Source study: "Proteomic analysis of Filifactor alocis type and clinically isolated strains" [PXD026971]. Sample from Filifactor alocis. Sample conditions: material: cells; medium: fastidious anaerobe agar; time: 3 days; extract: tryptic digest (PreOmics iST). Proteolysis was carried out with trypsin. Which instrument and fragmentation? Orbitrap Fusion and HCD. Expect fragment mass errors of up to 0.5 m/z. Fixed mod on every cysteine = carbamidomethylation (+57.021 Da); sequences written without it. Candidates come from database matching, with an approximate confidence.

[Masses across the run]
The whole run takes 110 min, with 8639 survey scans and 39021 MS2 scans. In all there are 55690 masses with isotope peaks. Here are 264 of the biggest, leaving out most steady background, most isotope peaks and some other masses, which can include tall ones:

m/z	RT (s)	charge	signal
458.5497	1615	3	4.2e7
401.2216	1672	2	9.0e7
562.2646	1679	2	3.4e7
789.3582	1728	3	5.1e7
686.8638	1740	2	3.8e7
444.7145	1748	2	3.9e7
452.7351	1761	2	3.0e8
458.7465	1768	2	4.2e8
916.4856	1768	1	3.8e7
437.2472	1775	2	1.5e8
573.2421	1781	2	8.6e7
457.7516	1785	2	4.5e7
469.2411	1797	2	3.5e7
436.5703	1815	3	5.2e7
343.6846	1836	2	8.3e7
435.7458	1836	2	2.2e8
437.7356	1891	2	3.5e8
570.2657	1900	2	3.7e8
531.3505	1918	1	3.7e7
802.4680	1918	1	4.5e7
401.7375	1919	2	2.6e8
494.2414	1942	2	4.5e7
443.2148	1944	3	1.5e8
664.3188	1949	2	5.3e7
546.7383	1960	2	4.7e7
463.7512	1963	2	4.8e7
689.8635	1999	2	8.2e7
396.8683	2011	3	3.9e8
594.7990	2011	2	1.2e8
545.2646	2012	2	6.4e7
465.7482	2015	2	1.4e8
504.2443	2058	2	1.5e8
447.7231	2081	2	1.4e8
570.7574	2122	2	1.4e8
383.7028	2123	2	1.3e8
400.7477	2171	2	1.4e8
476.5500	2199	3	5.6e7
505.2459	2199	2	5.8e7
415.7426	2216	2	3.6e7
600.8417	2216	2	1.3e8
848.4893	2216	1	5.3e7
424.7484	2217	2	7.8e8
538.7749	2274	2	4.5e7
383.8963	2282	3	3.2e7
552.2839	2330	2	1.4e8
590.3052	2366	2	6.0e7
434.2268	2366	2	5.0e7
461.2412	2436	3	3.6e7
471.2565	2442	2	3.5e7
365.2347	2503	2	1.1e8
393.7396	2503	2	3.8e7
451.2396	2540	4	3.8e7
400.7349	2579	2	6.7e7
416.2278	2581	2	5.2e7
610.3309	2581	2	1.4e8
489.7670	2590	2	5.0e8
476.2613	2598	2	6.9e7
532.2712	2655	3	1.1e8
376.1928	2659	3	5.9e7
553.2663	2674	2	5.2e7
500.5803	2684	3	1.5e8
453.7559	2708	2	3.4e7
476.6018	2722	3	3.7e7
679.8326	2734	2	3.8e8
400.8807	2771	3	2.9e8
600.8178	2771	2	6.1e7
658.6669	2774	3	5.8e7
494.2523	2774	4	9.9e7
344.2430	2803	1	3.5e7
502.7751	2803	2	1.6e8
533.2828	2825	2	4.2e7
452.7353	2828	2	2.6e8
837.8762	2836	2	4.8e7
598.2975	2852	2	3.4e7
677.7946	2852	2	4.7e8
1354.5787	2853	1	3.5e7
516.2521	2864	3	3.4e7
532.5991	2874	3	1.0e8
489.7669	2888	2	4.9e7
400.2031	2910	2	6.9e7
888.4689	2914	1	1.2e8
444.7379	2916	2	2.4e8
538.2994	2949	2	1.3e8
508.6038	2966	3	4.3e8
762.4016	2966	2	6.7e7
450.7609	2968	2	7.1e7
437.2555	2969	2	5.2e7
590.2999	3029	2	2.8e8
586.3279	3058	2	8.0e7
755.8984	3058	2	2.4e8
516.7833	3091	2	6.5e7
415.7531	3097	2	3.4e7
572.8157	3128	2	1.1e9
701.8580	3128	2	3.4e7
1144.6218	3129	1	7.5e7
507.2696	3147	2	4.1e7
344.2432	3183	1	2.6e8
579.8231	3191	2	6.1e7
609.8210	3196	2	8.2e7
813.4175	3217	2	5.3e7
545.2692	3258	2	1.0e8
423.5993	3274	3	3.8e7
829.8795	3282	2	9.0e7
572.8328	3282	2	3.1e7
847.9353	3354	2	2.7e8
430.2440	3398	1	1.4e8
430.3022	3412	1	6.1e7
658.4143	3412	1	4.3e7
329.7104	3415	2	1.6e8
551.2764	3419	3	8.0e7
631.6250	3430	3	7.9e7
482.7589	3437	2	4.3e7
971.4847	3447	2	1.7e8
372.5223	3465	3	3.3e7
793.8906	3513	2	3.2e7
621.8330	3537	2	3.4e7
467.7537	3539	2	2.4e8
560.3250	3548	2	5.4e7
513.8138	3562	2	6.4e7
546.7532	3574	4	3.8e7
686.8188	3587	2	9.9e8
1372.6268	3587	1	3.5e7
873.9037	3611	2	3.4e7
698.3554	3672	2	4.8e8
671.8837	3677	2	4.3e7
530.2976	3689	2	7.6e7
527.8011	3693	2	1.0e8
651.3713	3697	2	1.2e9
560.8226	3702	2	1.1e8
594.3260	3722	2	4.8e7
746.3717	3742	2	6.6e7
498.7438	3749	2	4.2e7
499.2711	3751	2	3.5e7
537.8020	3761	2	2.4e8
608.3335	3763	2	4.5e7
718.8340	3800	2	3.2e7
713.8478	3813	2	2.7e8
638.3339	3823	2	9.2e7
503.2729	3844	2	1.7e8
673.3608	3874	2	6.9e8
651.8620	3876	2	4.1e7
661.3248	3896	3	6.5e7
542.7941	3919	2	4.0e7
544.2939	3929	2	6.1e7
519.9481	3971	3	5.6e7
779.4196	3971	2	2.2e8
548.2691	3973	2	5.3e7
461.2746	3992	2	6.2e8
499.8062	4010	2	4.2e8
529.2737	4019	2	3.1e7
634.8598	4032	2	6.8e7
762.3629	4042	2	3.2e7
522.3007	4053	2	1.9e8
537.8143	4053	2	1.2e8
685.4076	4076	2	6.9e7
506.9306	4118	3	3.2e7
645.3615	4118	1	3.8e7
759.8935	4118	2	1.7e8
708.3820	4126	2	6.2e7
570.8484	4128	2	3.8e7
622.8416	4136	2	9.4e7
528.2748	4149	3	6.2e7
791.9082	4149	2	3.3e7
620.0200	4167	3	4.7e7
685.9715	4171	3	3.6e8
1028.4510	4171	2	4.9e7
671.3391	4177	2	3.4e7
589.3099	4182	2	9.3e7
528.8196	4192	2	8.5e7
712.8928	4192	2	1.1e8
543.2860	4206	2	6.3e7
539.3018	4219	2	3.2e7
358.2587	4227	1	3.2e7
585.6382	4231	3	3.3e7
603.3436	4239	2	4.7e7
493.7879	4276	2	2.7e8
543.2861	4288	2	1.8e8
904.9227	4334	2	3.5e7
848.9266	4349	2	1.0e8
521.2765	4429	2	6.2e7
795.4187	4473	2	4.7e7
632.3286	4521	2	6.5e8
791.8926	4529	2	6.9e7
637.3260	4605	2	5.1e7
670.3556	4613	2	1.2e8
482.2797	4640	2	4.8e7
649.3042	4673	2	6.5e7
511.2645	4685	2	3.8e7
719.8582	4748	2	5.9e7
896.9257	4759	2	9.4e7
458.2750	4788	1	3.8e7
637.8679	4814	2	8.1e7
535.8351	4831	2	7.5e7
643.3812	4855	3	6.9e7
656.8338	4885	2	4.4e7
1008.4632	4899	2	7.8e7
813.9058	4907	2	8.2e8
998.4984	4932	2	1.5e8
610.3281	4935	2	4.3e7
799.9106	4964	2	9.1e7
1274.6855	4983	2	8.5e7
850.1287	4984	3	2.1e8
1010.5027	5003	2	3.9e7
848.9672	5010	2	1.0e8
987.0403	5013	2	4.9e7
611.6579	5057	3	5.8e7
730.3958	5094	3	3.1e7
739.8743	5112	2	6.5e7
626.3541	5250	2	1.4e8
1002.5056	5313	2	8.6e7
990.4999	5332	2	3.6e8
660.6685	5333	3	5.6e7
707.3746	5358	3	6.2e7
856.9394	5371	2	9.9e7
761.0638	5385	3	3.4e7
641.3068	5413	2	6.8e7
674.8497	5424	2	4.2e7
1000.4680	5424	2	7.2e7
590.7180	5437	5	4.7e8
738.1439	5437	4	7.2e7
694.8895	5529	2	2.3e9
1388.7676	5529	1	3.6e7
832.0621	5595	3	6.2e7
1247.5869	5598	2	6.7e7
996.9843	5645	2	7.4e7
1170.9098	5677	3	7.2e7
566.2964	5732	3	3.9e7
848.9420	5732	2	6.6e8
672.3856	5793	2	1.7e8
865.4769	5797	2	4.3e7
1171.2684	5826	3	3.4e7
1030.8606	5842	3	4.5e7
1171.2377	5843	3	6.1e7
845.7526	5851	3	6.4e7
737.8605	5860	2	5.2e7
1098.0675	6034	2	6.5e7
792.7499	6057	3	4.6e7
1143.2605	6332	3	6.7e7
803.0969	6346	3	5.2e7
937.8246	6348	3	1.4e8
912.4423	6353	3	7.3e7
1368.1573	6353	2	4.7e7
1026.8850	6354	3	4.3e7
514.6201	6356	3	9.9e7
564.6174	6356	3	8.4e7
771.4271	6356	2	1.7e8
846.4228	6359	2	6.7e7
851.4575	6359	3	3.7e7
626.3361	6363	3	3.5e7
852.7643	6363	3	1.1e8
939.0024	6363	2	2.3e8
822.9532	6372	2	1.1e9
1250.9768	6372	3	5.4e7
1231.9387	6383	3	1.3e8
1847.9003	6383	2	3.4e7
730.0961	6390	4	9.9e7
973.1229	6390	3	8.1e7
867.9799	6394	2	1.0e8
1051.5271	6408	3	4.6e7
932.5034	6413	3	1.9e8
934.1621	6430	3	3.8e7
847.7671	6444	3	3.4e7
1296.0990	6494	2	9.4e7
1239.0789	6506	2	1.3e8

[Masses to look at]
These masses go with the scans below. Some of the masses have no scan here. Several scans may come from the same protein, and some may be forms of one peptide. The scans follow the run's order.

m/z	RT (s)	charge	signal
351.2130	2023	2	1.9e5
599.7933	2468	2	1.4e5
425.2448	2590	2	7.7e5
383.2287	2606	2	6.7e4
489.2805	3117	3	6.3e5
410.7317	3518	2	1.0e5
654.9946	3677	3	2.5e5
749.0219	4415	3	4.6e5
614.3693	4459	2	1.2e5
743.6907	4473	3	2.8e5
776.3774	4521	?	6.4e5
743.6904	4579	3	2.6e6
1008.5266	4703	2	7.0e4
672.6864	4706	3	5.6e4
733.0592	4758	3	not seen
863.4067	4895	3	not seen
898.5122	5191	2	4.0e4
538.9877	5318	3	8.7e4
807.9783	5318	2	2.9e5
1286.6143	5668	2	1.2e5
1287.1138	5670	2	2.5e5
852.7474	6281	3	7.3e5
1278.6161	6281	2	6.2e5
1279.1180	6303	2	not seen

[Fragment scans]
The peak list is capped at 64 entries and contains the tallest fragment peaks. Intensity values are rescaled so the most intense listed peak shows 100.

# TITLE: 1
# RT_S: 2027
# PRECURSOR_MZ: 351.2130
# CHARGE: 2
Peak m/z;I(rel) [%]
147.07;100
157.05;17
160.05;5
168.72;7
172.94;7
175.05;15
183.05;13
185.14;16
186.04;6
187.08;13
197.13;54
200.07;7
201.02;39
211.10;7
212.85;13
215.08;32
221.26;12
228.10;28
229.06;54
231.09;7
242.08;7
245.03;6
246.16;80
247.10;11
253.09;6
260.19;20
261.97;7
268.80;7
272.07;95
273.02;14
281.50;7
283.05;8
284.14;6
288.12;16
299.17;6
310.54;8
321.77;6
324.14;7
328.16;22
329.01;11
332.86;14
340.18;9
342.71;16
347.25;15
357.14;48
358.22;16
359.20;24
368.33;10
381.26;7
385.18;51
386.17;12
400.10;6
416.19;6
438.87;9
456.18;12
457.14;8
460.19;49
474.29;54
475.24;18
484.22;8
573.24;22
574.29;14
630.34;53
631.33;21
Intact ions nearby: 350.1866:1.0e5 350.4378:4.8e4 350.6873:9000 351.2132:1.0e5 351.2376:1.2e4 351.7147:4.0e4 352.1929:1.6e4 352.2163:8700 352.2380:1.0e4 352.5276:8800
Candidate peptides:
  AGVDIVK | probable, 95%
From: Signal recognition particle receptor FtsY (ftsY, D6GTV5)
Peak labels:
147.07 → y1
246.16 → y2
474.29 → y4
630.34 → y6
228.10 → b3
359.20 → y3
573.24 → y5
631.33 → y6 iso1
475.24 → y4 iso1
456.18 → b5
200.07 → a3

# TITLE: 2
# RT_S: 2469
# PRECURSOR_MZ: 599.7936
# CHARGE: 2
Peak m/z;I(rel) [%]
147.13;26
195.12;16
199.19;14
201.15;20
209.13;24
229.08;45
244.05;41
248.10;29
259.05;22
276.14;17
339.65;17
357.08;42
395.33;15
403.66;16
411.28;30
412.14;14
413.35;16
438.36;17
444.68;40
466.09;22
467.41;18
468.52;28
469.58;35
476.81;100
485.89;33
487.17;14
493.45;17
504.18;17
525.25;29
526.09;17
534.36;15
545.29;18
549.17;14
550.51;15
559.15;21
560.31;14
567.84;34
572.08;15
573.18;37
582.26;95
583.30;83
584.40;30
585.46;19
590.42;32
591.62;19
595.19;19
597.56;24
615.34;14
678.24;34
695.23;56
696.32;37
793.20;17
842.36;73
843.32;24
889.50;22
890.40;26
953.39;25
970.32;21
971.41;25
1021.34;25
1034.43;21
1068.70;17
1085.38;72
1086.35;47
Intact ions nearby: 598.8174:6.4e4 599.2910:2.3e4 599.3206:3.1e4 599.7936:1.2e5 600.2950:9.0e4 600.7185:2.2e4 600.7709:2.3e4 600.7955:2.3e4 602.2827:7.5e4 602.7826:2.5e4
Candidate peptides:
  IDQM(+15.99)LGNYTK | confident, 99%
From: Signal recognition particle receptor FtsY (ftsY, D6GTV5)
Peak labels:
582.26 → y5
842.36 → y7
1085.38 → y9
695.23 → y6
1086.35 → y9 iso1
229.08 → b2
357.08 → b3
485.89 → y8++
590.42 → prec-H2O++
411.28 → y3
248.10 → y2
525.25 → y4
147.13 → y1
953.39 → y8-NH3
843.32 → y7 iso1
970.32 → y8
1034.43 → b9-H2O
201.15 → a2
504.18 → b4
487.17 → b4-NH3

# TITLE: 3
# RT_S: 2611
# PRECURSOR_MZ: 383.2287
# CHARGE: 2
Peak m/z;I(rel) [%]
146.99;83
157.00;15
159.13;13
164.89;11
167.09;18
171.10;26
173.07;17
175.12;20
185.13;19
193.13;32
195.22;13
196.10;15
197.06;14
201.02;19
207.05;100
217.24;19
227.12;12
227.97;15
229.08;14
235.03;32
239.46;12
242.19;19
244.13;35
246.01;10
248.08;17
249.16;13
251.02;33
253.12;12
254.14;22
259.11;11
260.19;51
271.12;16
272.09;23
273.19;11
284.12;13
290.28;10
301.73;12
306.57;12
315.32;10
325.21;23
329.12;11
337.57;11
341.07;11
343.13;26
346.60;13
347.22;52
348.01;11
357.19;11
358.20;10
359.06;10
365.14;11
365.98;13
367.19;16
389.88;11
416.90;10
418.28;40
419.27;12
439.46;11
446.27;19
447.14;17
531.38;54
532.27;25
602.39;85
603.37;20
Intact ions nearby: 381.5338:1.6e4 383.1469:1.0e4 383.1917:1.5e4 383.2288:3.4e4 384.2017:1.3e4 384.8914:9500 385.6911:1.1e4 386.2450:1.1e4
Candidate peptides:
  YALASIK | confident, 99%
From: DNA polymerase III subunit alpha (dnaE, D6GS29)
Peak labels:
207.05 → a2
602.39 → y6
146.99 → y1
531.38 → y5
347.22 → y3
260.19 → y2
418.28 → y4
235.03 → b2
532.27 → y5 iso1
603.37 → y6 iso1
242.19 → y2-H2O

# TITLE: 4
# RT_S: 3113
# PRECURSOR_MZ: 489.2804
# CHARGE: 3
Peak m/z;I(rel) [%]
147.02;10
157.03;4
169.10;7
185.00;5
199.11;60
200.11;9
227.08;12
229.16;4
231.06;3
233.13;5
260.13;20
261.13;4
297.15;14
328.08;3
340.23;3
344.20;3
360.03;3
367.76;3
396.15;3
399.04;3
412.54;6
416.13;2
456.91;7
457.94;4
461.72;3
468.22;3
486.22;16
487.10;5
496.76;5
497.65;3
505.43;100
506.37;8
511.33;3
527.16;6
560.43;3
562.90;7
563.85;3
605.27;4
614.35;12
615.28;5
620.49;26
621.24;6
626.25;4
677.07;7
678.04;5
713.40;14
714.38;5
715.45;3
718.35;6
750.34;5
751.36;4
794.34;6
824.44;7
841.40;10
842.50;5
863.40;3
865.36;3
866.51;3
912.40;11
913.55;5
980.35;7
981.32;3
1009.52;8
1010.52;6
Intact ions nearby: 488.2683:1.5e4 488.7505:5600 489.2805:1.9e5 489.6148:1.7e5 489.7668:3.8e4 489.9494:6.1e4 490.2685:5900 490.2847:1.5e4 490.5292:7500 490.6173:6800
Candidate peptides:
  LIDN(+0.98)PAQVKPELK | probable, 85%
  LIDNPAQ(+0.98)VKPELK | unlikely, 10%
From: Signal recognition particle receptor FtsY (ftsY, D6GTV5)
Peak labels for the first candidate:
505.43 → y9++
199.11 → a2
620.49 → y11++
260.13 → y2
486.22 → y4
713.40 → y6
614.35 → y5
227.08 → b2
912.40 → y8
841.40 → y7
147.02 → y1
1009.52 → y9
562.90 → y10++
1010.52 → y9 iso1
714.38 → y6 iso1
487.10 → y4 iso1
913.55 → y8 iso1
842.50 → y7 iso1
615.28 → y5 iso1
468.22 → y4-H2O

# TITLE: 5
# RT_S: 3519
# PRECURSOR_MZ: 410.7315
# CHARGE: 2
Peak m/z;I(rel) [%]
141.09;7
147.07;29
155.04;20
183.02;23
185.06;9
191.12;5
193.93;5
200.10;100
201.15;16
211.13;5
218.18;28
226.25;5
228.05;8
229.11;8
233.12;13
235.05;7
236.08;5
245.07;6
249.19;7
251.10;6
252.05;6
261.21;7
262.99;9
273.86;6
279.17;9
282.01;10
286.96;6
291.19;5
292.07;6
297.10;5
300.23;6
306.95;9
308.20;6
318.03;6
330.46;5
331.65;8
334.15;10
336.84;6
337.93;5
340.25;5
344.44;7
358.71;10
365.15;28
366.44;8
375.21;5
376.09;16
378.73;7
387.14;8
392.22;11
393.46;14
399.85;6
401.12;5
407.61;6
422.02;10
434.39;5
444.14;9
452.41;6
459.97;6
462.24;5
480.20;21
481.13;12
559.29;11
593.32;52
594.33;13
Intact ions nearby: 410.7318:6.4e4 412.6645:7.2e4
Candidate peptides:
  NIIDFAK | probable, 95%
From: DNA polymerase III subunit alpha (dnaE, D6GS29)
Peak labels:
200.10 → a2
593.32 → y5
147.07 → y1
218.18 → y2
365.15 → y3
480.20 → y4
594.33 → y5 iso1
228.05 → b2
462.24 → y4-H2O
211.13 → b2-NH3

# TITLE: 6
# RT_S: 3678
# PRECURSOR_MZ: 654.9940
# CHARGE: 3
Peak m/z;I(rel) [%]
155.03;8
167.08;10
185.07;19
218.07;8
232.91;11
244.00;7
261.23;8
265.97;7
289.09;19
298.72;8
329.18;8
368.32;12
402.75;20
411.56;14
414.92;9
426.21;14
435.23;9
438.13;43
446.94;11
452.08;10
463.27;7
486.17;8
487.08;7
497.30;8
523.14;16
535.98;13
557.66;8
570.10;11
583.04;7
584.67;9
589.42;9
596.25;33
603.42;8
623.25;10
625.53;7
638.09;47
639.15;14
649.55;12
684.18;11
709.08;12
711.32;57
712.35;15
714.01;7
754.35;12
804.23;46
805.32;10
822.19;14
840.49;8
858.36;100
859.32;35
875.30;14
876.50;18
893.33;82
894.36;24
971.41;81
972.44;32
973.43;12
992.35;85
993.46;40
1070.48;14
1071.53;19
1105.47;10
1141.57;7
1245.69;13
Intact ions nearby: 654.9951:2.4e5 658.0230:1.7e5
Candidate peptides:
  HQEGADPSAVIFDGIHAAK | confident, 99%
From: Signal recognition particle receptor FtsY (ftsY, D6GTV5)
Peak labels:
858.36 → y8
992.35 → b10
893.33 → b9
971.41 → y9
711.32 → y7
638.09 → b6
804.23 → b8-H2O
438.13 → b9-H2O++
993.46 → b10 iso1
859.32 → y8 iso1
596.25 → y6
972.44 → y9 iso1
894.36 → b9 iso1
289.09 → y3
523.14 → b5
712.35 → y7 iso1
1070.48 → y10
411.56 → b8++
639.15 → b6 iso1
822.19 → b8
875.30 → b9-H2O
426.21 → y4
535.98 → y10++
368.32 → b7++
446.94 → b9++
684.18 → b13++
1105.47 → b11
805.32 → b8-H2O iso1
452.08 → b4
486.17 → y9++
840.49 → y17-H2O++ or y8-H2O
218.07 → y2
298.72 → y6++
1141.57 → y11
265.97 → b2

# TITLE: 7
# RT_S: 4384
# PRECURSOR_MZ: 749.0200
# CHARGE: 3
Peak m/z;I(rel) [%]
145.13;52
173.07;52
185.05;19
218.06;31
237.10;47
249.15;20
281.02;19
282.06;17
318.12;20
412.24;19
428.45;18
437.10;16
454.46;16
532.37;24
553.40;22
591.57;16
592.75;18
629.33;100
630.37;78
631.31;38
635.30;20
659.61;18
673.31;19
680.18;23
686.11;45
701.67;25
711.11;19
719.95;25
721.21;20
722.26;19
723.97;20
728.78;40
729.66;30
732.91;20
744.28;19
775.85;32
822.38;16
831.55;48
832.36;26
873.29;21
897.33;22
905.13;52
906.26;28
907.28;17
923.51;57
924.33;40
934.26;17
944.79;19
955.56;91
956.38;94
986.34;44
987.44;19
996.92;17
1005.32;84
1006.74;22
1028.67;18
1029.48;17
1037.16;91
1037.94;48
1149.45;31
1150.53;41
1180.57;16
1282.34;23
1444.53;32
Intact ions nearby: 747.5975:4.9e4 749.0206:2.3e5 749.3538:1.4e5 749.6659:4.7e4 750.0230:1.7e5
Candidate peptides:
  ATYTM(+15.99)IFDHYEEVPNSIAK | confident, 99%
From: Elongation factor G (fusA, D6GR12)
Peak labels:
629.33 → y6
955.56 → y16++
1037.16 → y17++
145.13 → a2
173.07 → b2
905.13 → y15++
831.55 → y14++
986.34 → y9
218.06 → y2
1149.45 → y10
701.67 → y12++
532.37 → y5
318.12 → b3-H2O
987.44 → y9 iso1
437.10 → b4
822.38 → y14-H2O++

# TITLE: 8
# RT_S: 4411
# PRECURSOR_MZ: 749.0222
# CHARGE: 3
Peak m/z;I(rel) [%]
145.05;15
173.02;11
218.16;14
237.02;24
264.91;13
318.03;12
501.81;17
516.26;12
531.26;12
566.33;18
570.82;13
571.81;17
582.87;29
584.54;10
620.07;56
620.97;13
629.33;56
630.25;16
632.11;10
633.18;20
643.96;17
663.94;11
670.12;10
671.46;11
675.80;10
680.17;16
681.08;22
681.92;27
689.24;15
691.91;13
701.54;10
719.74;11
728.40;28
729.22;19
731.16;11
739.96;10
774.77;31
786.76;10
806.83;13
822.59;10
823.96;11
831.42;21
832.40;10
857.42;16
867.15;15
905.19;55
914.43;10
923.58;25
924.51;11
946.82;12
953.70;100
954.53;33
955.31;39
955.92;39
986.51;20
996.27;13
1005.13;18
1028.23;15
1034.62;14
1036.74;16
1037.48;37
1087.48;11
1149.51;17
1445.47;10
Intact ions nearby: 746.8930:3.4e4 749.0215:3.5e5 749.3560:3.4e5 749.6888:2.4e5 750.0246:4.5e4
The same precursor as scan 7 and at about the same time. Shared peaks include that scan's y6, y9, y10, y12++, y14++, y15++, y16++ and y17++.
Candidate peptides:
  ATYTM(+15.99)IFDHYEEVPNSIAK | confident, 99%
From: Elongation factor G (fusA, D6GR12)
Peak labels:
629.33 → y6
905.19 → y15++
955.31 → y16++
1037.48 → y17++
774.77 → y13++
728.40 → y7
831.42 → y14++
986.51 → y9
566.33 → y10-H2O++ or b5-H2O
643.96 → y11++
1149.51 → y10
857.42 → y8 or b14++
145.05 → a2
218.16 → y2
691.91 → y17+++
318.03 → b3-H2O
1087.48 → y18++
173.02 → b2
914.43 → b15++
701.54 → y12++

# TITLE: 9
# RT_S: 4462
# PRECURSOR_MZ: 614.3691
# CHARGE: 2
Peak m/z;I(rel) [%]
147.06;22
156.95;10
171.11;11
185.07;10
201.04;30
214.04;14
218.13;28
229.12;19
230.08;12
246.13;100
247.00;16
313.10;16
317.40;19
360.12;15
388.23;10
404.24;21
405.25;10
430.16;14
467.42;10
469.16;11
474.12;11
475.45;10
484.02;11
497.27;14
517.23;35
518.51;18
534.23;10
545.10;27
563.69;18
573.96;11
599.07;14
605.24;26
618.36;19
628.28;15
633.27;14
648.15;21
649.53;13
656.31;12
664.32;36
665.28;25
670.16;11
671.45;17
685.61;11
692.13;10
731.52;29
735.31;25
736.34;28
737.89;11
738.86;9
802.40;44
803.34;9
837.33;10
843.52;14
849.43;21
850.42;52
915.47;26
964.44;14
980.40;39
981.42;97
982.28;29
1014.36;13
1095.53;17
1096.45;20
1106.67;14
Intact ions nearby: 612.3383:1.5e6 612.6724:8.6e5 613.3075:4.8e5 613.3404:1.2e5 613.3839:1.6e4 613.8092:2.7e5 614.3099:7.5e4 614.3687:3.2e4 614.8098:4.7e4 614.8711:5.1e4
Candidate peptides:
  GGVVLAITQELK | confident, 99%
From: Signal recognition particle receptor FtsY (ftsY, D6GTV5)
Peak labels:
802.40 → y7
517.23 → y4
731.52 → y6
915.47 → y8
605.24 → prec-H2O++
147.06 → y1
618.36 → y5
313.10 → b4
497.27 → b6
214.04 → b3
803.34 → y7 iso1

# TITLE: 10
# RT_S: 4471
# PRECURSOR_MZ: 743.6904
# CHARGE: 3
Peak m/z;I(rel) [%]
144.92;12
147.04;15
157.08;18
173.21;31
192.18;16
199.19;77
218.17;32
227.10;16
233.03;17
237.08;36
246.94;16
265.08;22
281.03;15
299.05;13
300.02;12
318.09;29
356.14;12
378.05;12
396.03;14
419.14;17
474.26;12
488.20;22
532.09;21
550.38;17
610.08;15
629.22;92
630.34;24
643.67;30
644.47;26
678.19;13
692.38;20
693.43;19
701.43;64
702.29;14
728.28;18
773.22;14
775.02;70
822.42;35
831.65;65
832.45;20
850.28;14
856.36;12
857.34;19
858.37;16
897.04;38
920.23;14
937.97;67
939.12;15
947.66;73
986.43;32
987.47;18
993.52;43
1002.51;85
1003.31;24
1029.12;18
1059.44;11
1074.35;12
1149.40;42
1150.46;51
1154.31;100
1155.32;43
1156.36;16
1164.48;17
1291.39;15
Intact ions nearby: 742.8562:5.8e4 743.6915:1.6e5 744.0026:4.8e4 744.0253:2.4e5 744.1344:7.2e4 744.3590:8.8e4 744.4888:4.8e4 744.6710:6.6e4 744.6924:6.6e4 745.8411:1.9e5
Against scan 7, this peptide measures about 15.99 Da lighter. Recurring here: scan 7's b2, y2, y5, y6, y9, y10, y12++ and y14++. Moved by the same mass, divided by the ion's charge: that scan's y15++ to 897.04, y16++ to 947.66, y17++ to 1029.12.
Candidate peptides:
  ATYTMIFDHYEEVPNSIAK | confident, 99%
From: Elongation factor G (fusA, D6GR12)
Peak labels:
629.22 → y6
947.66 → y16++
775.02 → y13++
831.65 → y14++
701.43 → y12++
1149.40 → y10
897.04 → y15++
218.17 → y2
986.43 → y9
173.21 → b2
643.67 → y11++
318.09 → b3-H2O
630.34 → y6 iso1
532.09 → y5
692.38 → y12-H2O++
857.34 → y8
1029.12 → y17++
987.47 → y9 iso1
728.28 → y7
419.14 → b4-H2O
147.04 → y1
144.92 → a2

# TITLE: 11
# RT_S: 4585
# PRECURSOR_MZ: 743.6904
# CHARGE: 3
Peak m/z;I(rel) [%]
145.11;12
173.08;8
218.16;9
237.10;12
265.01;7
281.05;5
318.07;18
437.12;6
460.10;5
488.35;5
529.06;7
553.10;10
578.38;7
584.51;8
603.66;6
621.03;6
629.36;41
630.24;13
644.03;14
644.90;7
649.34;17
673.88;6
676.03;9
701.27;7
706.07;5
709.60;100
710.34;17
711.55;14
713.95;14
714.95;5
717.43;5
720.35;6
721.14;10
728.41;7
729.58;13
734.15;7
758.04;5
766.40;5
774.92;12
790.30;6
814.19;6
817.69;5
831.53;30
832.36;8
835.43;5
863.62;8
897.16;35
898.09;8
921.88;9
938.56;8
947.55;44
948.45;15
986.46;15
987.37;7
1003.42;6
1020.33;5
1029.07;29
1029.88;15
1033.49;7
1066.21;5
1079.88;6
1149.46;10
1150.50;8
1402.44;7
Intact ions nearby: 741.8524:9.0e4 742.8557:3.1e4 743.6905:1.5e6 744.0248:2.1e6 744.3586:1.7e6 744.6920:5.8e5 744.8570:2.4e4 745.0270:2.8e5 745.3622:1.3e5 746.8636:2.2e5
Same precursor as scan 10, but 2 min later. Recurring here: scan 10's y10, y11++, y12++, y13++, y14++, y15++, y16++ and y17++.
Candidate peptides:
  ATYTMIFDHYEEVPNSIAK | confident, 99%
From: Elongation factor G (fusA, D6GR12)
Peak labels:
947.55 → y16++
629.36 → y6
897.16 → y15++
831.53 → y14++
1029.07 → y17++
318.07 → b3-H2O
710.34 → y7-H2O
986.46 → y9
644.03 → y11++
630.24 → y6 iso1
145.11 → a2
774.92 → y13++
1149.46 → y10
218.16 → y2
173.08 → b2
938.56 → y16-H2O++
1150.50 → y10 iso1
728.41 → y7
987.37 → y9 iso1
701.27 → y12++
437.12 → b4

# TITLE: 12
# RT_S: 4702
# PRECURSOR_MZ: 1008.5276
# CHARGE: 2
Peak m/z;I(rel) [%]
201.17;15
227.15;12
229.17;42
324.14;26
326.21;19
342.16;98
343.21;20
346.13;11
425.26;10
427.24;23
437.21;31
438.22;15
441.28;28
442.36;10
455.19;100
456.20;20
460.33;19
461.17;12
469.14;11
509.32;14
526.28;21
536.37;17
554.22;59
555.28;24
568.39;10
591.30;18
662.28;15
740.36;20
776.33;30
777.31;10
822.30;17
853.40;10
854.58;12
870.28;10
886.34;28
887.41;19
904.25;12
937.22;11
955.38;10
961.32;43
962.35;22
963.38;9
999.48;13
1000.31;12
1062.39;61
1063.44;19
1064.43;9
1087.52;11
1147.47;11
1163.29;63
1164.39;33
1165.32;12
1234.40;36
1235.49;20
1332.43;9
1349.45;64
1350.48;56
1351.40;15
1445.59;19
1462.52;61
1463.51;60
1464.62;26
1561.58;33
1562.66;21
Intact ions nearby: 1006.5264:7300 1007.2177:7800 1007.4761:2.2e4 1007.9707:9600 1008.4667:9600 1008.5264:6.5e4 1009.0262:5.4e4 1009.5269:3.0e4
Candidate peptides:
  EVLLVIDATTGQNAMNQAK | confident, 99%
From: Signal recognition particle receptor FtsY (ftsY, D6GTV5)
Peak labels:
455.19 → b4
342.16 → b3
1349.45 → y13
1163.29 → y11
1062.39 → y10
1462.52 → y14
1463.51 → y14 iso1
554.22 → b5
1350.48 → y13 iso1
961.32 → y9
229.17 → b2
1234.40 → y12
1561.58 → y15
1164.39 → y11 iso1
437.21 → b4-H2O
776.33 → y7
886.34 → y8-H2O
324.14 → b3-H2O
555.28 → b5 iso1
427.24 → a4
962.35 → y9 iso1
1562.66 → y15 iso1
526.28 → a5
456.20 → b4 iso1
1235.49 → y12 iso1
1063.44 → y10 iso1
460.33 → y4
887.41 → y8-H2O iso1
1445.59 → y14-NH3
591.30 → y5
536.37 → b5-H2O
662.28 → y6
201.17 → a2 or y2-NH3
999.48 → prec-H2O++
904.25 → y8
346.13 → y3
777.31 → y7 iso1
853.40 → b8
1332.43 → y13-NH3

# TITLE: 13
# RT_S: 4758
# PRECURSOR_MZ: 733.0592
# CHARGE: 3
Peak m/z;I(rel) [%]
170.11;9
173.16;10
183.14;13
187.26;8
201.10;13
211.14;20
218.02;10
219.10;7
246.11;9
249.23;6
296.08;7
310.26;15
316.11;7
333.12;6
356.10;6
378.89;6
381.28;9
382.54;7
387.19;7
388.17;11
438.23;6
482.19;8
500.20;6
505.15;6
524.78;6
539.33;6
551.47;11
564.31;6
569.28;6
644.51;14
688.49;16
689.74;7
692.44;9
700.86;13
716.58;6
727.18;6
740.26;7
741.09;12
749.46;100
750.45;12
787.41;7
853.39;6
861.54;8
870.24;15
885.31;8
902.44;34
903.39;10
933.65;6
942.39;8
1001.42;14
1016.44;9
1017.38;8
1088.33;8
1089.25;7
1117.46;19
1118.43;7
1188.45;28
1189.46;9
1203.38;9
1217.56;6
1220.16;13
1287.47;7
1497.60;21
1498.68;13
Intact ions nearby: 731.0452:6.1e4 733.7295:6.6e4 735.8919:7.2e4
Candidate peptides:
  LSLDTGIPLVATNDVHYVNR | confident, 99%
From: DNA polymerase III subunit alpha (dnaE, D6GS29)
Peak labels:
749.46 → y13++
902.44 → y7
1188.45 → y10
1497.60 → y13
1117.46 → y9
688.49 → y5
644.51 → y11++
201.10 → b2
183.14 → b2-H2O
700.86 → y12++
1498.68 → y13 iso1
388.17 → y3
551.47 → y4
903.39 → y7 iso1
173.16 → a2
1016.44 → y8
1189.46 → y10 iso1
885.31 → y16++ or y7-NH3
942.39 → y17++
787.41 → y6
296.08 → b3-H2O
1287.47 → y11
1118.43 → y9 iso1
569.28 → b6-H2O
933.65 → y17-H2O++
727.18 → prec-H2O+++
505.15 → b10++

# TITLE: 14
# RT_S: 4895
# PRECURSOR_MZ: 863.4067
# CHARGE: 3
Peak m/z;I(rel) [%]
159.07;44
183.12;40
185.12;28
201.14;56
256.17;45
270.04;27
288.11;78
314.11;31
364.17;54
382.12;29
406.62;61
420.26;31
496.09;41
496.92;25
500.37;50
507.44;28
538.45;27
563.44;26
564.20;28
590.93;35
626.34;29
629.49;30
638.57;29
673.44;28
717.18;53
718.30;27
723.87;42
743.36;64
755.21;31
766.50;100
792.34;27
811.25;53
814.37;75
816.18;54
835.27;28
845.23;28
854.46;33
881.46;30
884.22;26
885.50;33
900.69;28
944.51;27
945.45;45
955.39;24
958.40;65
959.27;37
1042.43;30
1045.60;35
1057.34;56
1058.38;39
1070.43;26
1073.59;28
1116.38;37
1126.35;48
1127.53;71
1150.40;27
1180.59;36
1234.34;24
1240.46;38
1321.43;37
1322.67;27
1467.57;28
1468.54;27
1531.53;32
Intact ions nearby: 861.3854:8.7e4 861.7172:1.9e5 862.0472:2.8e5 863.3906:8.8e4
Candidate peptides:
  QGGAQAINAM(+15.99)VPLSEM(+15.99)FGYSTDLR | confident, 99%
From: Elongation factor G (fusA, D6GR12)
Peak labels:
766.50 → y13++
288.11 → y2
958.40 → y8
1057.34 → b11
816.18 → y14++ or b16++
811.25 → y7
496.09 → b6-NH3
1058.38 → b11 iso1
959.27 → y8 iso1
1321.43 → y11
1531.53 → y13
314.11 → b4
626.34 → b7
270.04 → y2-H2O
1234.34 → y10

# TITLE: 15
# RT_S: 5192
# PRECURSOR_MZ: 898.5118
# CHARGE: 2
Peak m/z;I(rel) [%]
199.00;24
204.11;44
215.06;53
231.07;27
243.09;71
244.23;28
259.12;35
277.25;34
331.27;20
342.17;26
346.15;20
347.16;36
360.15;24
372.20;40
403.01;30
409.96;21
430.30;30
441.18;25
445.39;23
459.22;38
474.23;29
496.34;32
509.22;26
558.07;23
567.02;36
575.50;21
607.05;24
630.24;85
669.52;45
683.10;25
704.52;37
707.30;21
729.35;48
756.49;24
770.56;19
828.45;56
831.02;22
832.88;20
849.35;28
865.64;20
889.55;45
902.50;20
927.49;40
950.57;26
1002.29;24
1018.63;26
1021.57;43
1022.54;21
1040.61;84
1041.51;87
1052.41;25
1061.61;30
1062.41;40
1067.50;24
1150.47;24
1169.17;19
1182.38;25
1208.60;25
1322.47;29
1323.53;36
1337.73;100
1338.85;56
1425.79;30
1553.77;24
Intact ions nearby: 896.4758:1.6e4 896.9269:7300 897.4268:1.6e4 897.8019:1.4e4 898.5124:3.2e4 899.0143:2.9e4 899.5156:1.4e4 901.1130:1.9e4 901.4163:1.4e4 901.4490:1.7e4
Candidate peptides:
  IEESPSILVVVGVNGVGK | confident, 99%
From: Signal recognition particle receptor FtsY (ftsY, D6GTV5)
Peak labels:
1337.73 → y14
630.24 → y7
1040.61 → y11
243.09 → b2
1338.85 → y14 iso1
828.45 → y9
215.06 → a2
729.35 → y8
669.52 → y14++
889.55 → prec-H2O++
204.11 → y2
927.49 → y10
372.20 → b3
459.22 → b4
474.23 → y5
342.17 → y4-H2O
950.57 → b9-H2O
441.18 → b4-H2O
1067.50 → b10
756.49 → b7
360.15 → y4
1553.77 → y16

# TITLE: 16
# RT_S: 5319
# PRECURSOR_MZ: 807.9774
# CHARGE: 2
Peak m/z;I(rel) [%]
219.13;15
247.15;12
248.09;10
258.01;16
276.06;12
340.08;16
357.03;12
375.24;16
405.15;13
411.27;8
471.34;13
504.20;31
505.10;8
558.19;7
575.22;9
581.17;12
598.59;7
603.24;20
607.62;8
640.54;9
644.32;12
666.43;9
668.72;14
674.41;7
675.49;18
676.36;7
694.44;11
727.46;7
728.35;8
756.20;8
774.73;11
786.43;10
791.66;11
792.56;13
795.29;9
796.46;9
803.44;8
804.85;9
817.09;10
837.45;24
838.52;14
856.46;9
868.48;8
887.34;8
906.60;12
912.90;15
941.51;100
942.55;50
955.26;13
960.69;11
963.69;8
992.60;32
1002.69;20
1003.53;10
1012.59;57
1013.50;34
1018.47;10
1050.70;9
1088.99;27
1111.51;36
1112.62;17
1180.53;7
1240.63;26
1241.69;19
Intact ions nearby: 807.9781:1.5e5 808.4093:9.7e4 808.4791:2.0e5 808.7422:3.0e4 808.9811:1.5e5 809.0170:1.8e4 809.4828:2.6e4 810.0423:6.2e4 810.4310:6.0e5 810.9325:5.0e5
Candidate peptides:
  VFQEVAPLSGIILTK | confident, 99%
From: Signal recognition particle receptor FtsY (ftsY, D6GTV5)
Peak labels:
941.51 → y9
1012.59 → y10
942.55 → y9 iso1
1111.51 → y11
1013.50 → y10 iso1
504.20 → b4
1240.63 → y12
603.24 → b5
1241.69 → y12 iso1
1112.62 → y11 iso1
375.24 → b3
219.13 → a2
471.34 → y9++
357.03 → b3-H2O
644.32 → y6
247.15 → b2
248.09 → y2
856.46 → a8
575.22 → a5
505.10 → b4 iso1
674.41 → b6

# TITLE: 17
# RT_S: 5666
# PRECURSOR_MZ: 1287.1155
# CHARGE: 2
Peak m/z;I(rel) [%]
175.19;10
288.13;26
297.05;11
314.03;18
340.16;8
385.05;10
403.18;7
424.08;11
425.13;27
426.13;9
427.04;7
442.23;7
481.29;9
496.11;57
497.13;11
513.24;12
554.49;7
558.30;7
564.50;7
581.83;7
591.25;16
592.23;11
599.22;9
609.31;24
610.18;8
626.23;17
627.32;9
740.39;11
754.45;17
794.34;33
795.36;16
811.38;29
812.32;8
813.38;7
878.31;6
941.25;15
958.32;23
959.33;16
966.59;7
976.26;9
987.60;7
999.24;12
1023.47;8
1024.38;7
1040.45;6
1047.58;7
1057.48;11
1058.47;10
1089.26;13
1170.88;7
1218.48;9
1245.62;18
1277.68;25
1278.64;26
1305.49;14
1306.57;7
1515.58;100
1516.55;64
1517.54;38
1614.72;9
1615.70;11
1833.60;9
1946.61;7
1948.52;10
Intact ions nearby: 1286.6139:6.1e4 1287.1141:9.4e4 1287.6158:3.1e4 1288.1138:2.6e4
Candidate peptides:
  QGGAQAINAM(+15.99)VPLSEMFGYSTDLR with an M+1 precursor | probable, 85%
  QGGAQAIN(+0.98)AM(+15.99)VPLSEMFGYSTDLR | unlikely, 10%
From: Elongation factor G (fusA, D6GR12)
Peak labels for the first candidate:
1515.58 → y13
1516.55 → y13 iso1
496.11 → b6-NH3
794.34 → b9-NH3
811.38 → y7 or b9
425.13 → b5-NH3
288.13 → y2
1277.68 → prec-H2O++
609.31 → b7-NH3
958.32 → b10 or y8
314.03 → b4
754.45 → y6
626.23 → b7
591.25 → y5
795.36 → b9-NH3 iso1
941.25 → b10-NH3
1305.49 → y11
1089.26 → y9
513.24 → b6
424.08 → b5-H2O
297.05 → b4-NH3
1057.48 → b11
740.39 → b8
497.13 → b6-NH3 iso1
385.05 → y3-H2O
175.19 → y1
1058.47 → b11 iso1
1614.72 → y14 or b16
627.32 → b7 iso1
1218.48 → y10
426.13 → b5-NH3 iso1
610.18 → b7-NH3 iso1
403.18 → y3
442.23 → b5
1946.61 → y17
1306.57 → y11 iso1
1040.45 → b11-NH3

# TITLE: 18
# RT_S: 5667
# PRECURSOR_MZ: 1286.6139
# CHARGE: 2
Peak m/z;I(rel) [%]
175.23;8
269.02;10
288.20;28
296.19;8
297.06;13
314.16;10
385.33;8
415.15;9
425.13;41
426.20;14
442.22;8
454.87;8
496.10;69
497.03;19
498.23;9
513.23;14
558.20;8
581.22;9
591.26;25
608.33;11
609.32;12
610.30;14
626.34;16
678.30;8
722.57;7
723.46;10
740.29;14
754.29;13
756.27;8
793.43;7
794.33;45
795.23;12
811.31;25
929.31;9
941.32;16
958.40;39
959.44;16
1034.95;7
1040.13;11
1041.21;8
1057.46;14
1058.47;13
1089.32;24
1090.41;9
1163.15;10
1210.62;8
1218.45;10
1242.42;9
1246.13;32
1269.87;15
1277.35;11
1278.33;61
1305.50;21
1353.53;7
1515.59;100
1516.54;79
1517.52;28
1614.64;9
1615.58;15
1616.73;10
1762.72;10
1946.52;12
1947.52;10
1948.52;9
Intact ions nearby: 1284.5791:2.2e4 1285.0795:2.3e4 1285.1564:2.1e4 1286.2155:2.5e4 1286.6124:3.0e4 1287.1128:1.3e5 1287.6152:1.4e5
Compared with scan 14, the neutral mass is about 15.99 Da lighter. Shared peaks include that scan's b4, b7, b11 and y2. Moved by the same mass: that scan's y10 to 1218.45, y11 to 1305.50, y13 to 1515.59.
Candidate peptides:
  QGGAQAINAM(+15.99)VPLSEMFGYSTDLR | confident, 99%
From: Elongation factor G (fusA, D6GR12)
Peak labels:
1515.59 → y13
1516.54 → y13 iso1
496.10 → b6-NH3
794.33 → b9-NH3
425.13 → b5-NH3
958.40 → y8 or b10
288.20 → y2
591.26 → y5
811.31 → y7 or b9
1089.32 → y9
1305.50 → y11
497.03 → b6-NH3 iso1
941.32 → b10-NH3
626.34 → b7
513.23 → b6
1057.46 → b11
740.29 → b8
426.20 → b5-NH3 iso1
754.29 → y6
297.06 → b4-NH3
609.32 → b7-NH3
795.23 → b9-NH3 iso1
1277.35 → prec-H2O++
608.33 → b7-H2O
314.16 → b4
1218.45 → y10
1614.64 → y14 or b16
1090.41 → y9 iso1
442.22 → b5
296.19 → b4-H2O
175.23 → y1
385.33 → y3-H2O
793.43 → b9-H2O
1034.95 → b20++

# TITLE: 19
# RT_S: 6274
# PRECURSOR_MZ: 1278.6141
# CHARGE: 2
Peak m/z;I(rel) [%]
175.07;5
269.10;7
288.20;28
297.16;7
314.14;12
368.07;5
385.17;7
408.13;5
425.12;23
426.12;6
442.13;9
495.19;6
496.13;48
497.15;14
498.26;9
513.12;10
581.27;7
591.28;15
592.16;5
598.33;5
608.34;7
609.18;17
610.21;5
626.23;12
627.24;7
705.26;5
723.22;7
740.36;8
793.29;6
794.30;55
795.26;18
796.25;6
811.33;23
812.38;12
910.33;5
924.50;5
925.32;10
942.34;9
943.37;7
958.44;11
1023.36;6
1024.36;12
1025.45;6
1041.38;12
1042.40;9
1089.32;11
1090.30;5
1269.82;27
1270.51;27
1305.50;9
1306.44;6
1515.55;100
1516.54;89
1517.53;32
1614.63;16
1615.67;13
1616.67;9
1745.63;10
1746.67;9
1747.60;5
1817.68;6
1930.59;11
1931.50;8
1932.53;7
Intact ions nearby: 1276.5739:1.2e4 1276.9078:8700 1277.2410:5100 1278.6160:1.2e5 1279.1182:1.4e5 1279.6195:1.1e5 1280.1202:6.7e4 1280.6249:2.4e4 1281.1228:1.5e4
Compared with scan 18, the neutral mass is about 16.00 Da lighter. The peaks in common include that scan's b7, b8, y1, y2, y5, y9, y11 and y13. Moved by the same mass: scan 18's b11 to 1041.38.
Candidate peptides:
  QGGAQAINAMVPLSEMFGYSTDLR | confident, 99%
From: Elongation factor G (fusA, D6GR12)
Peak labels:
1515.55 → y13
1516.54 → y13 iso1
794.30 → b9-NH3
496.13 → b6-NH3
288.20 → y2
1270.51 → prec-NH3++
1269.82 → prec-H2O++
425.12 → b5-NH3
811.33 → y7 or b9
795.26 → b9-NH3 iso1
609.18 → b7-NH3
1614.63 → y14
591.28 → y5
497.15 → b6-NH3 iso1
1615.67 → y14 iso1
314.14 → b4
626.23 → b7
1024.36 → b11-NH3
1041.38 → b11
958.44 → y8
1089.32 → y9
1930.59 → y17
1745.63 → y15 or b17
513.12 → b6
925.32 → b10-NH3
1305.50 → y11
442.13 → b5
942.34 → b10
1042.40 → b11 iso1
1931.50 → y17 iso1
740.36 → b8
608.34 → b7-H2O
385.17 → y3-H2O
723.22 → b8-NH3
297.16 → b4-NH3
495.19 → b6-H2O
1306.44 → y11 iso1
426.12 → b5-NH3 iso1
1025.45 → b11-NH3 iso1
1023.36 → b11-H2O
175.07 → y1
610.21 → b7-NH3 iso1
924.50 → b10-H2O
598.33 → a7
1090.30 → y9 iso1
592.16 → y5 iso1

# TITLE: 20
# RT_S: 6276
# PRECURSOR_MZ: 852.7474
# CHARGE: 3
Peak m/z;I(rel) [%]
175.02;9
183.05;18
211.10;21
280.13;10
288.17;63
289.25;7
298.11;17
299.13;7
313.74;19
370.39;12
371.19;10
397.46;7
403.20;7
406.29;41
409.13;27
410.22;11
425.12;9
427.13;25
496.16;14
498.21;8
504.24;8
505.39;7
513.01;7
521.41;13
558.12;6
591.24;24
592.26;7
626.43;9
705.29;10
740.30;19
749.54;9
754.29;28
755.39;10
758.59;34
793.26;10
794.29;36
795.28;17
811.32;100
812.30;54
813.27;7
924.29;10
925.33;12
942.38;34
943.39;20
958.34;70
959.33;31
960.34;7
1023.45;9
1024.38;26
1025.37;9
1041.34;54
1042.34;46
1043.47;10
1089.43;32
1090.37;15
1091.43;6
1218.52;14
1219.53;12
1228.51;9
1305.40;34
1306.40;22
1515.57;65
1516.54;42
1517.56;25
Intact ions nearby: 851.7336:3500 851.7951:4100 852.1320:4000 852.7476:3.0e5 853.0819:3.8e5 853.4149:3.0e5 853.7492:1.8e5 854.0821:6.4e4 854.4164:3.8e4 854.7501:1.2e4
The same neutral mass as scan 19, at another charge and at about the same time. The peaks in common include scan 19's b11, y1, y2, y5, y8, y9, y11 and y13.
Candidate peptides:
  QGGAQAINAMVPLSEMFGYSTDLR | confident, 99%
From: Elongation factor G (fusA, D6GR12)
Peak labels:
811.32 → y7 or b9
958.34 → y8
1515.57 → y13
288.17 → y2
1041.34 → b11
1516.54 → y13 iso1
406.29 → y7++ or b9++
794.29 → b9-NH3 or y7-NH3
942.38 → b10
1305.40 → y11
758.59 → y13++
1089.43 → y9
959.33 → y8 iso1
754.29 → y6
1024.38 → b11-NH3
591.24 → y5
1306.40 → y11 iso1
943.39 → b10 iso1
313.74 → b7++
740.30 → b8
1090.37 → y9 iso1
1218.52 → y10
496.16 → b6-NH3
521.41 → b11++
1219.53 → y10 iso1
925.33 → b10-NH3
924.29 → b10-H2O
755.39 → y6 iso1
793.26 → y7-H2O or b9-H2O
1023.45 → b11-H2O
425.12 → b5-NH3
175.02 → y1
1025.37 → b11-NH3 iso1
626.43 → b13++
504.24 → y4
592.26 → y5 iso1
403.20 → y3

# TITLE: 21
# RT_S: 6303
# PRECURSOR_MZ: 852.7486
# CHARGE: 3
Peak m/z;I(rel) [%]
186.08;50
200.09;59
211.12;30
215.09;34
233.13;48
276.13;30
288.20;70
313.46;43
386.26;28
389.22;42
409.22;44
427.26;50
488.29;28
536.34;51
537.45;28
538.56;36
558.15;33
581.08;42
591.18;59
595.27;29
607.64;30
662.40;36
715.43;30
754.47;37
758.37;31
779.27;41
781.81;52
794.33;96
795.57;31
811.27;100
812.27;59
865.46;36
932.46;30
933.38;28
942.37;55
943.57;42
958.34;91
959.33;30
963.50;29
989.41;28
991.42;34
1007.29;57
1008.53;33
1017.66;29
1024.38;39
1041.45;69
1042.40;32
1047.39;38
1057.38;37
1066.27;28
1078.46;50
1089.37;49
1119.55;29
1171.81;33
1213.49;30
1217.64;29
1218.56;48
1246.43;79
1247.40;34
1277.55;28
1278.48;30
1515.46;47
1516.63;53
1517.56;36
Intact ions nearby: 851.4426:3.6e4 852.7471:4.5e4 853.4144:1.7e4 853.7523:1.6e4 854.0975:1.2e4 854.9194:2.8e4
Same precursor as scan 20 and at about the same time. Recurring here: scan 20's b11, y2, y5, y8, y9, y10, y13 and y13++.
Candidate peptides:
  QGGAQAINAMVPLSEMFGYSTDLR | probable, 90%
From: Elongation factor G (fusA, D6GR12)
Peak labels:
811.27 → y7 or b9
958.34 → y8
288.20 → y2
1041.45 → b11
591.18 → y5
942.37 → b10
1516.63 → y13 iso1
186.08 → b2
1089.37 → y9
1218.56 → y10
1515.46 → y13
943.57 → b10 iso1
1024.38 → b11-NH3
215.09 → a3
1042.40 → b11 iso1
758.37 → y13++
959.33 → y8 iso1

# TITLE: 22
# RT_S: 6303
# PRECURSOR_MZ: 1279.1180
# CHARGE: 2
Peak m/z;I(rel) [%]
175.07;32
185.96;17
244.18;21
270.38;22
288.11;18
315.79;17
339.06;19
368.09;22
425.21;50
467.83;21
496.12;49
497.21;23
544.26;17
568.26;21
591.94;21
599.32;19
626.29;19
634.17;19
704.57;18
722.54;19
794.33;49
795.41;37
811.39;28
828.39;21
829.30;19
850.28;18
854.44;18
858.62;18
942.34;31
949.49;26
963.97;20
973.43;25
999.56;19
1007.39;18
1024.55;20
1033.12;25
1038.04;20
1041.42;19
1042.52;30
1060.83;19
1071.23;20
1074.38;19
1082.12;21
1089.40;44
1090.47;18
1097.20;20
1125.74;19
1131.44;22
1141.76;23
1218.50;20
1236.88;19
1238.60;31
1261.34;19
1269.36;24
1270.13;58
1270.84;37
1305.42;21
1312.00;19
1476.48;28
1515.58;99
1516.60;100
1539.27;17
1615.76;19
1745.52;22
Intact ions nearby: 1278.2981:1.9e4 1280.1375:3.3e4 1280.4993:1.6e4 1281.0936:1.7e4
Candidate peptides:
  QGGAQAINAMVPLSEMFGYSTDLR with an M+1 precursor | probable, 90%
From: Elongation factor G (fusA, D6GR12)
Peak labels:
1516.60 → y13 iso1
1515.58 → y13
425.21 → b5-NH3
794.33 → b9-NH3
496.12 → b6-NH3
1089.40 → y9
175.07 → y1
942.34 → b10
811.39 → y7 or b9
1269.36 → prec-H2O++
1745.52 → y15 or b17
1305.42 → y11
1024.55 → b11-NH3
1218.50 → y10
1041.42 → b11
626.29 → b7
1090.47 → y9 iso1
288.11 → y2
185.96 → b2

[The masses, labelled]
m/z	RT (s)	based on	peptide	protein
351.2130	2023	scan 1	AGVDIVK	ftsY
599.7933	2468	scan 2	IDQM(+15.99)LGNYTK	ftsY
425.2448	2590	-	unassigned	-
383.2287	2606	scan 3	YALASIK	dnaE
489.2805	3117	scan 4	LIDN(+0.98)PAQVKPELK (site uncertain)	ftsY
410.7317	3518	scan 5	NIIDFAK	dnaE
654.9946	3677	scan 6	HQEGADPSAVIFDGIHAAK	ftsY
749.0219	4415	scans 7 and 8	ATYTM(+15.99)IFDHYEEVPNSIAK	fusA
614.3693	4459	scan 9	GGVVLAITQELK	ftsY
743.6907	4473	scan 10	ATYTMIFDHYEEVPNSIAK	fusA
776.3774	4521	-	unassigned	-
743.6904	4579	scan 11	ATYTMIFDHYEEVPNSIAK	fusA
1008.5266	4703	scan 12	EVLLVIDATTGQNAMNQAK	ftsY
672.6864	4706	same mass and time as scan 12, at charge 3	EVLLVIDATTGQNAMNQAK	ftsY
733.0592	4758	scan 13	LSLDTGIPLVATNDVHYVNR	dnaE
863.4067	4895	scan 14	QGGAQAINAM(+15.99)VPLSEM(+15.99)FGYSTDLR	fusA
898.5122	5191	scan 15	IEESPSILVVVGVNGVGK	ftsY
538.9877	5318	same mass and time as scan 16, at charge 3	VFQEVAPLSGIILTK	ftsY
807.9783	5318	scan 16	VFQEVAPLSGIILTK	ftsY
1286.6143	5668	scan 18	QGGAQAINAM(+15.99)VPLSEMFGYSTDLR	fusA
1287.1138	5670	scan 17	QGGAQAINAM(+15.99)VPLSEMFGYSTDLR with an M+1 precursor	fusA
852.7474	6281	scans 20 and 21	QGGAQAINAMVPLSEMFGYSTDLR	fusA
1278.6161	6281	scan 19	QGGAQAINAMVPLSEMFGYSTDLR	fusA
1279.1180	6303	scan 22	QGGAQAINAMVPLSEMFGYSTDLR with an M+1 precursor	fusA

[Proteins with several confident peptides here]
- Scans 1, 2, 4, 6, 9, 12, 15 and 16: 8 peptides of Signal recognition particle receptor FtsY (ftsY, D6GTV5). These scans cover residues 148-157, 195-207, 223-240, 281-306, 348-381 and 388-399 of its 429 residues.
- Scans 3, 5 and 13: 3 peptides of DNA polymerase III subunit alpha (dnaE, D6GS29). These scans cover residues 193-212, 489-495 and 827-833 of its 1151 residues.
- Scans 7, 8, 10, 11, 14, 17, 18, 19, 20, 21 and 22: 2 peptides of Elongation factor G (fusA, D6GR12). These scans cover residues 635-658 and 665-683 of its 690 residues.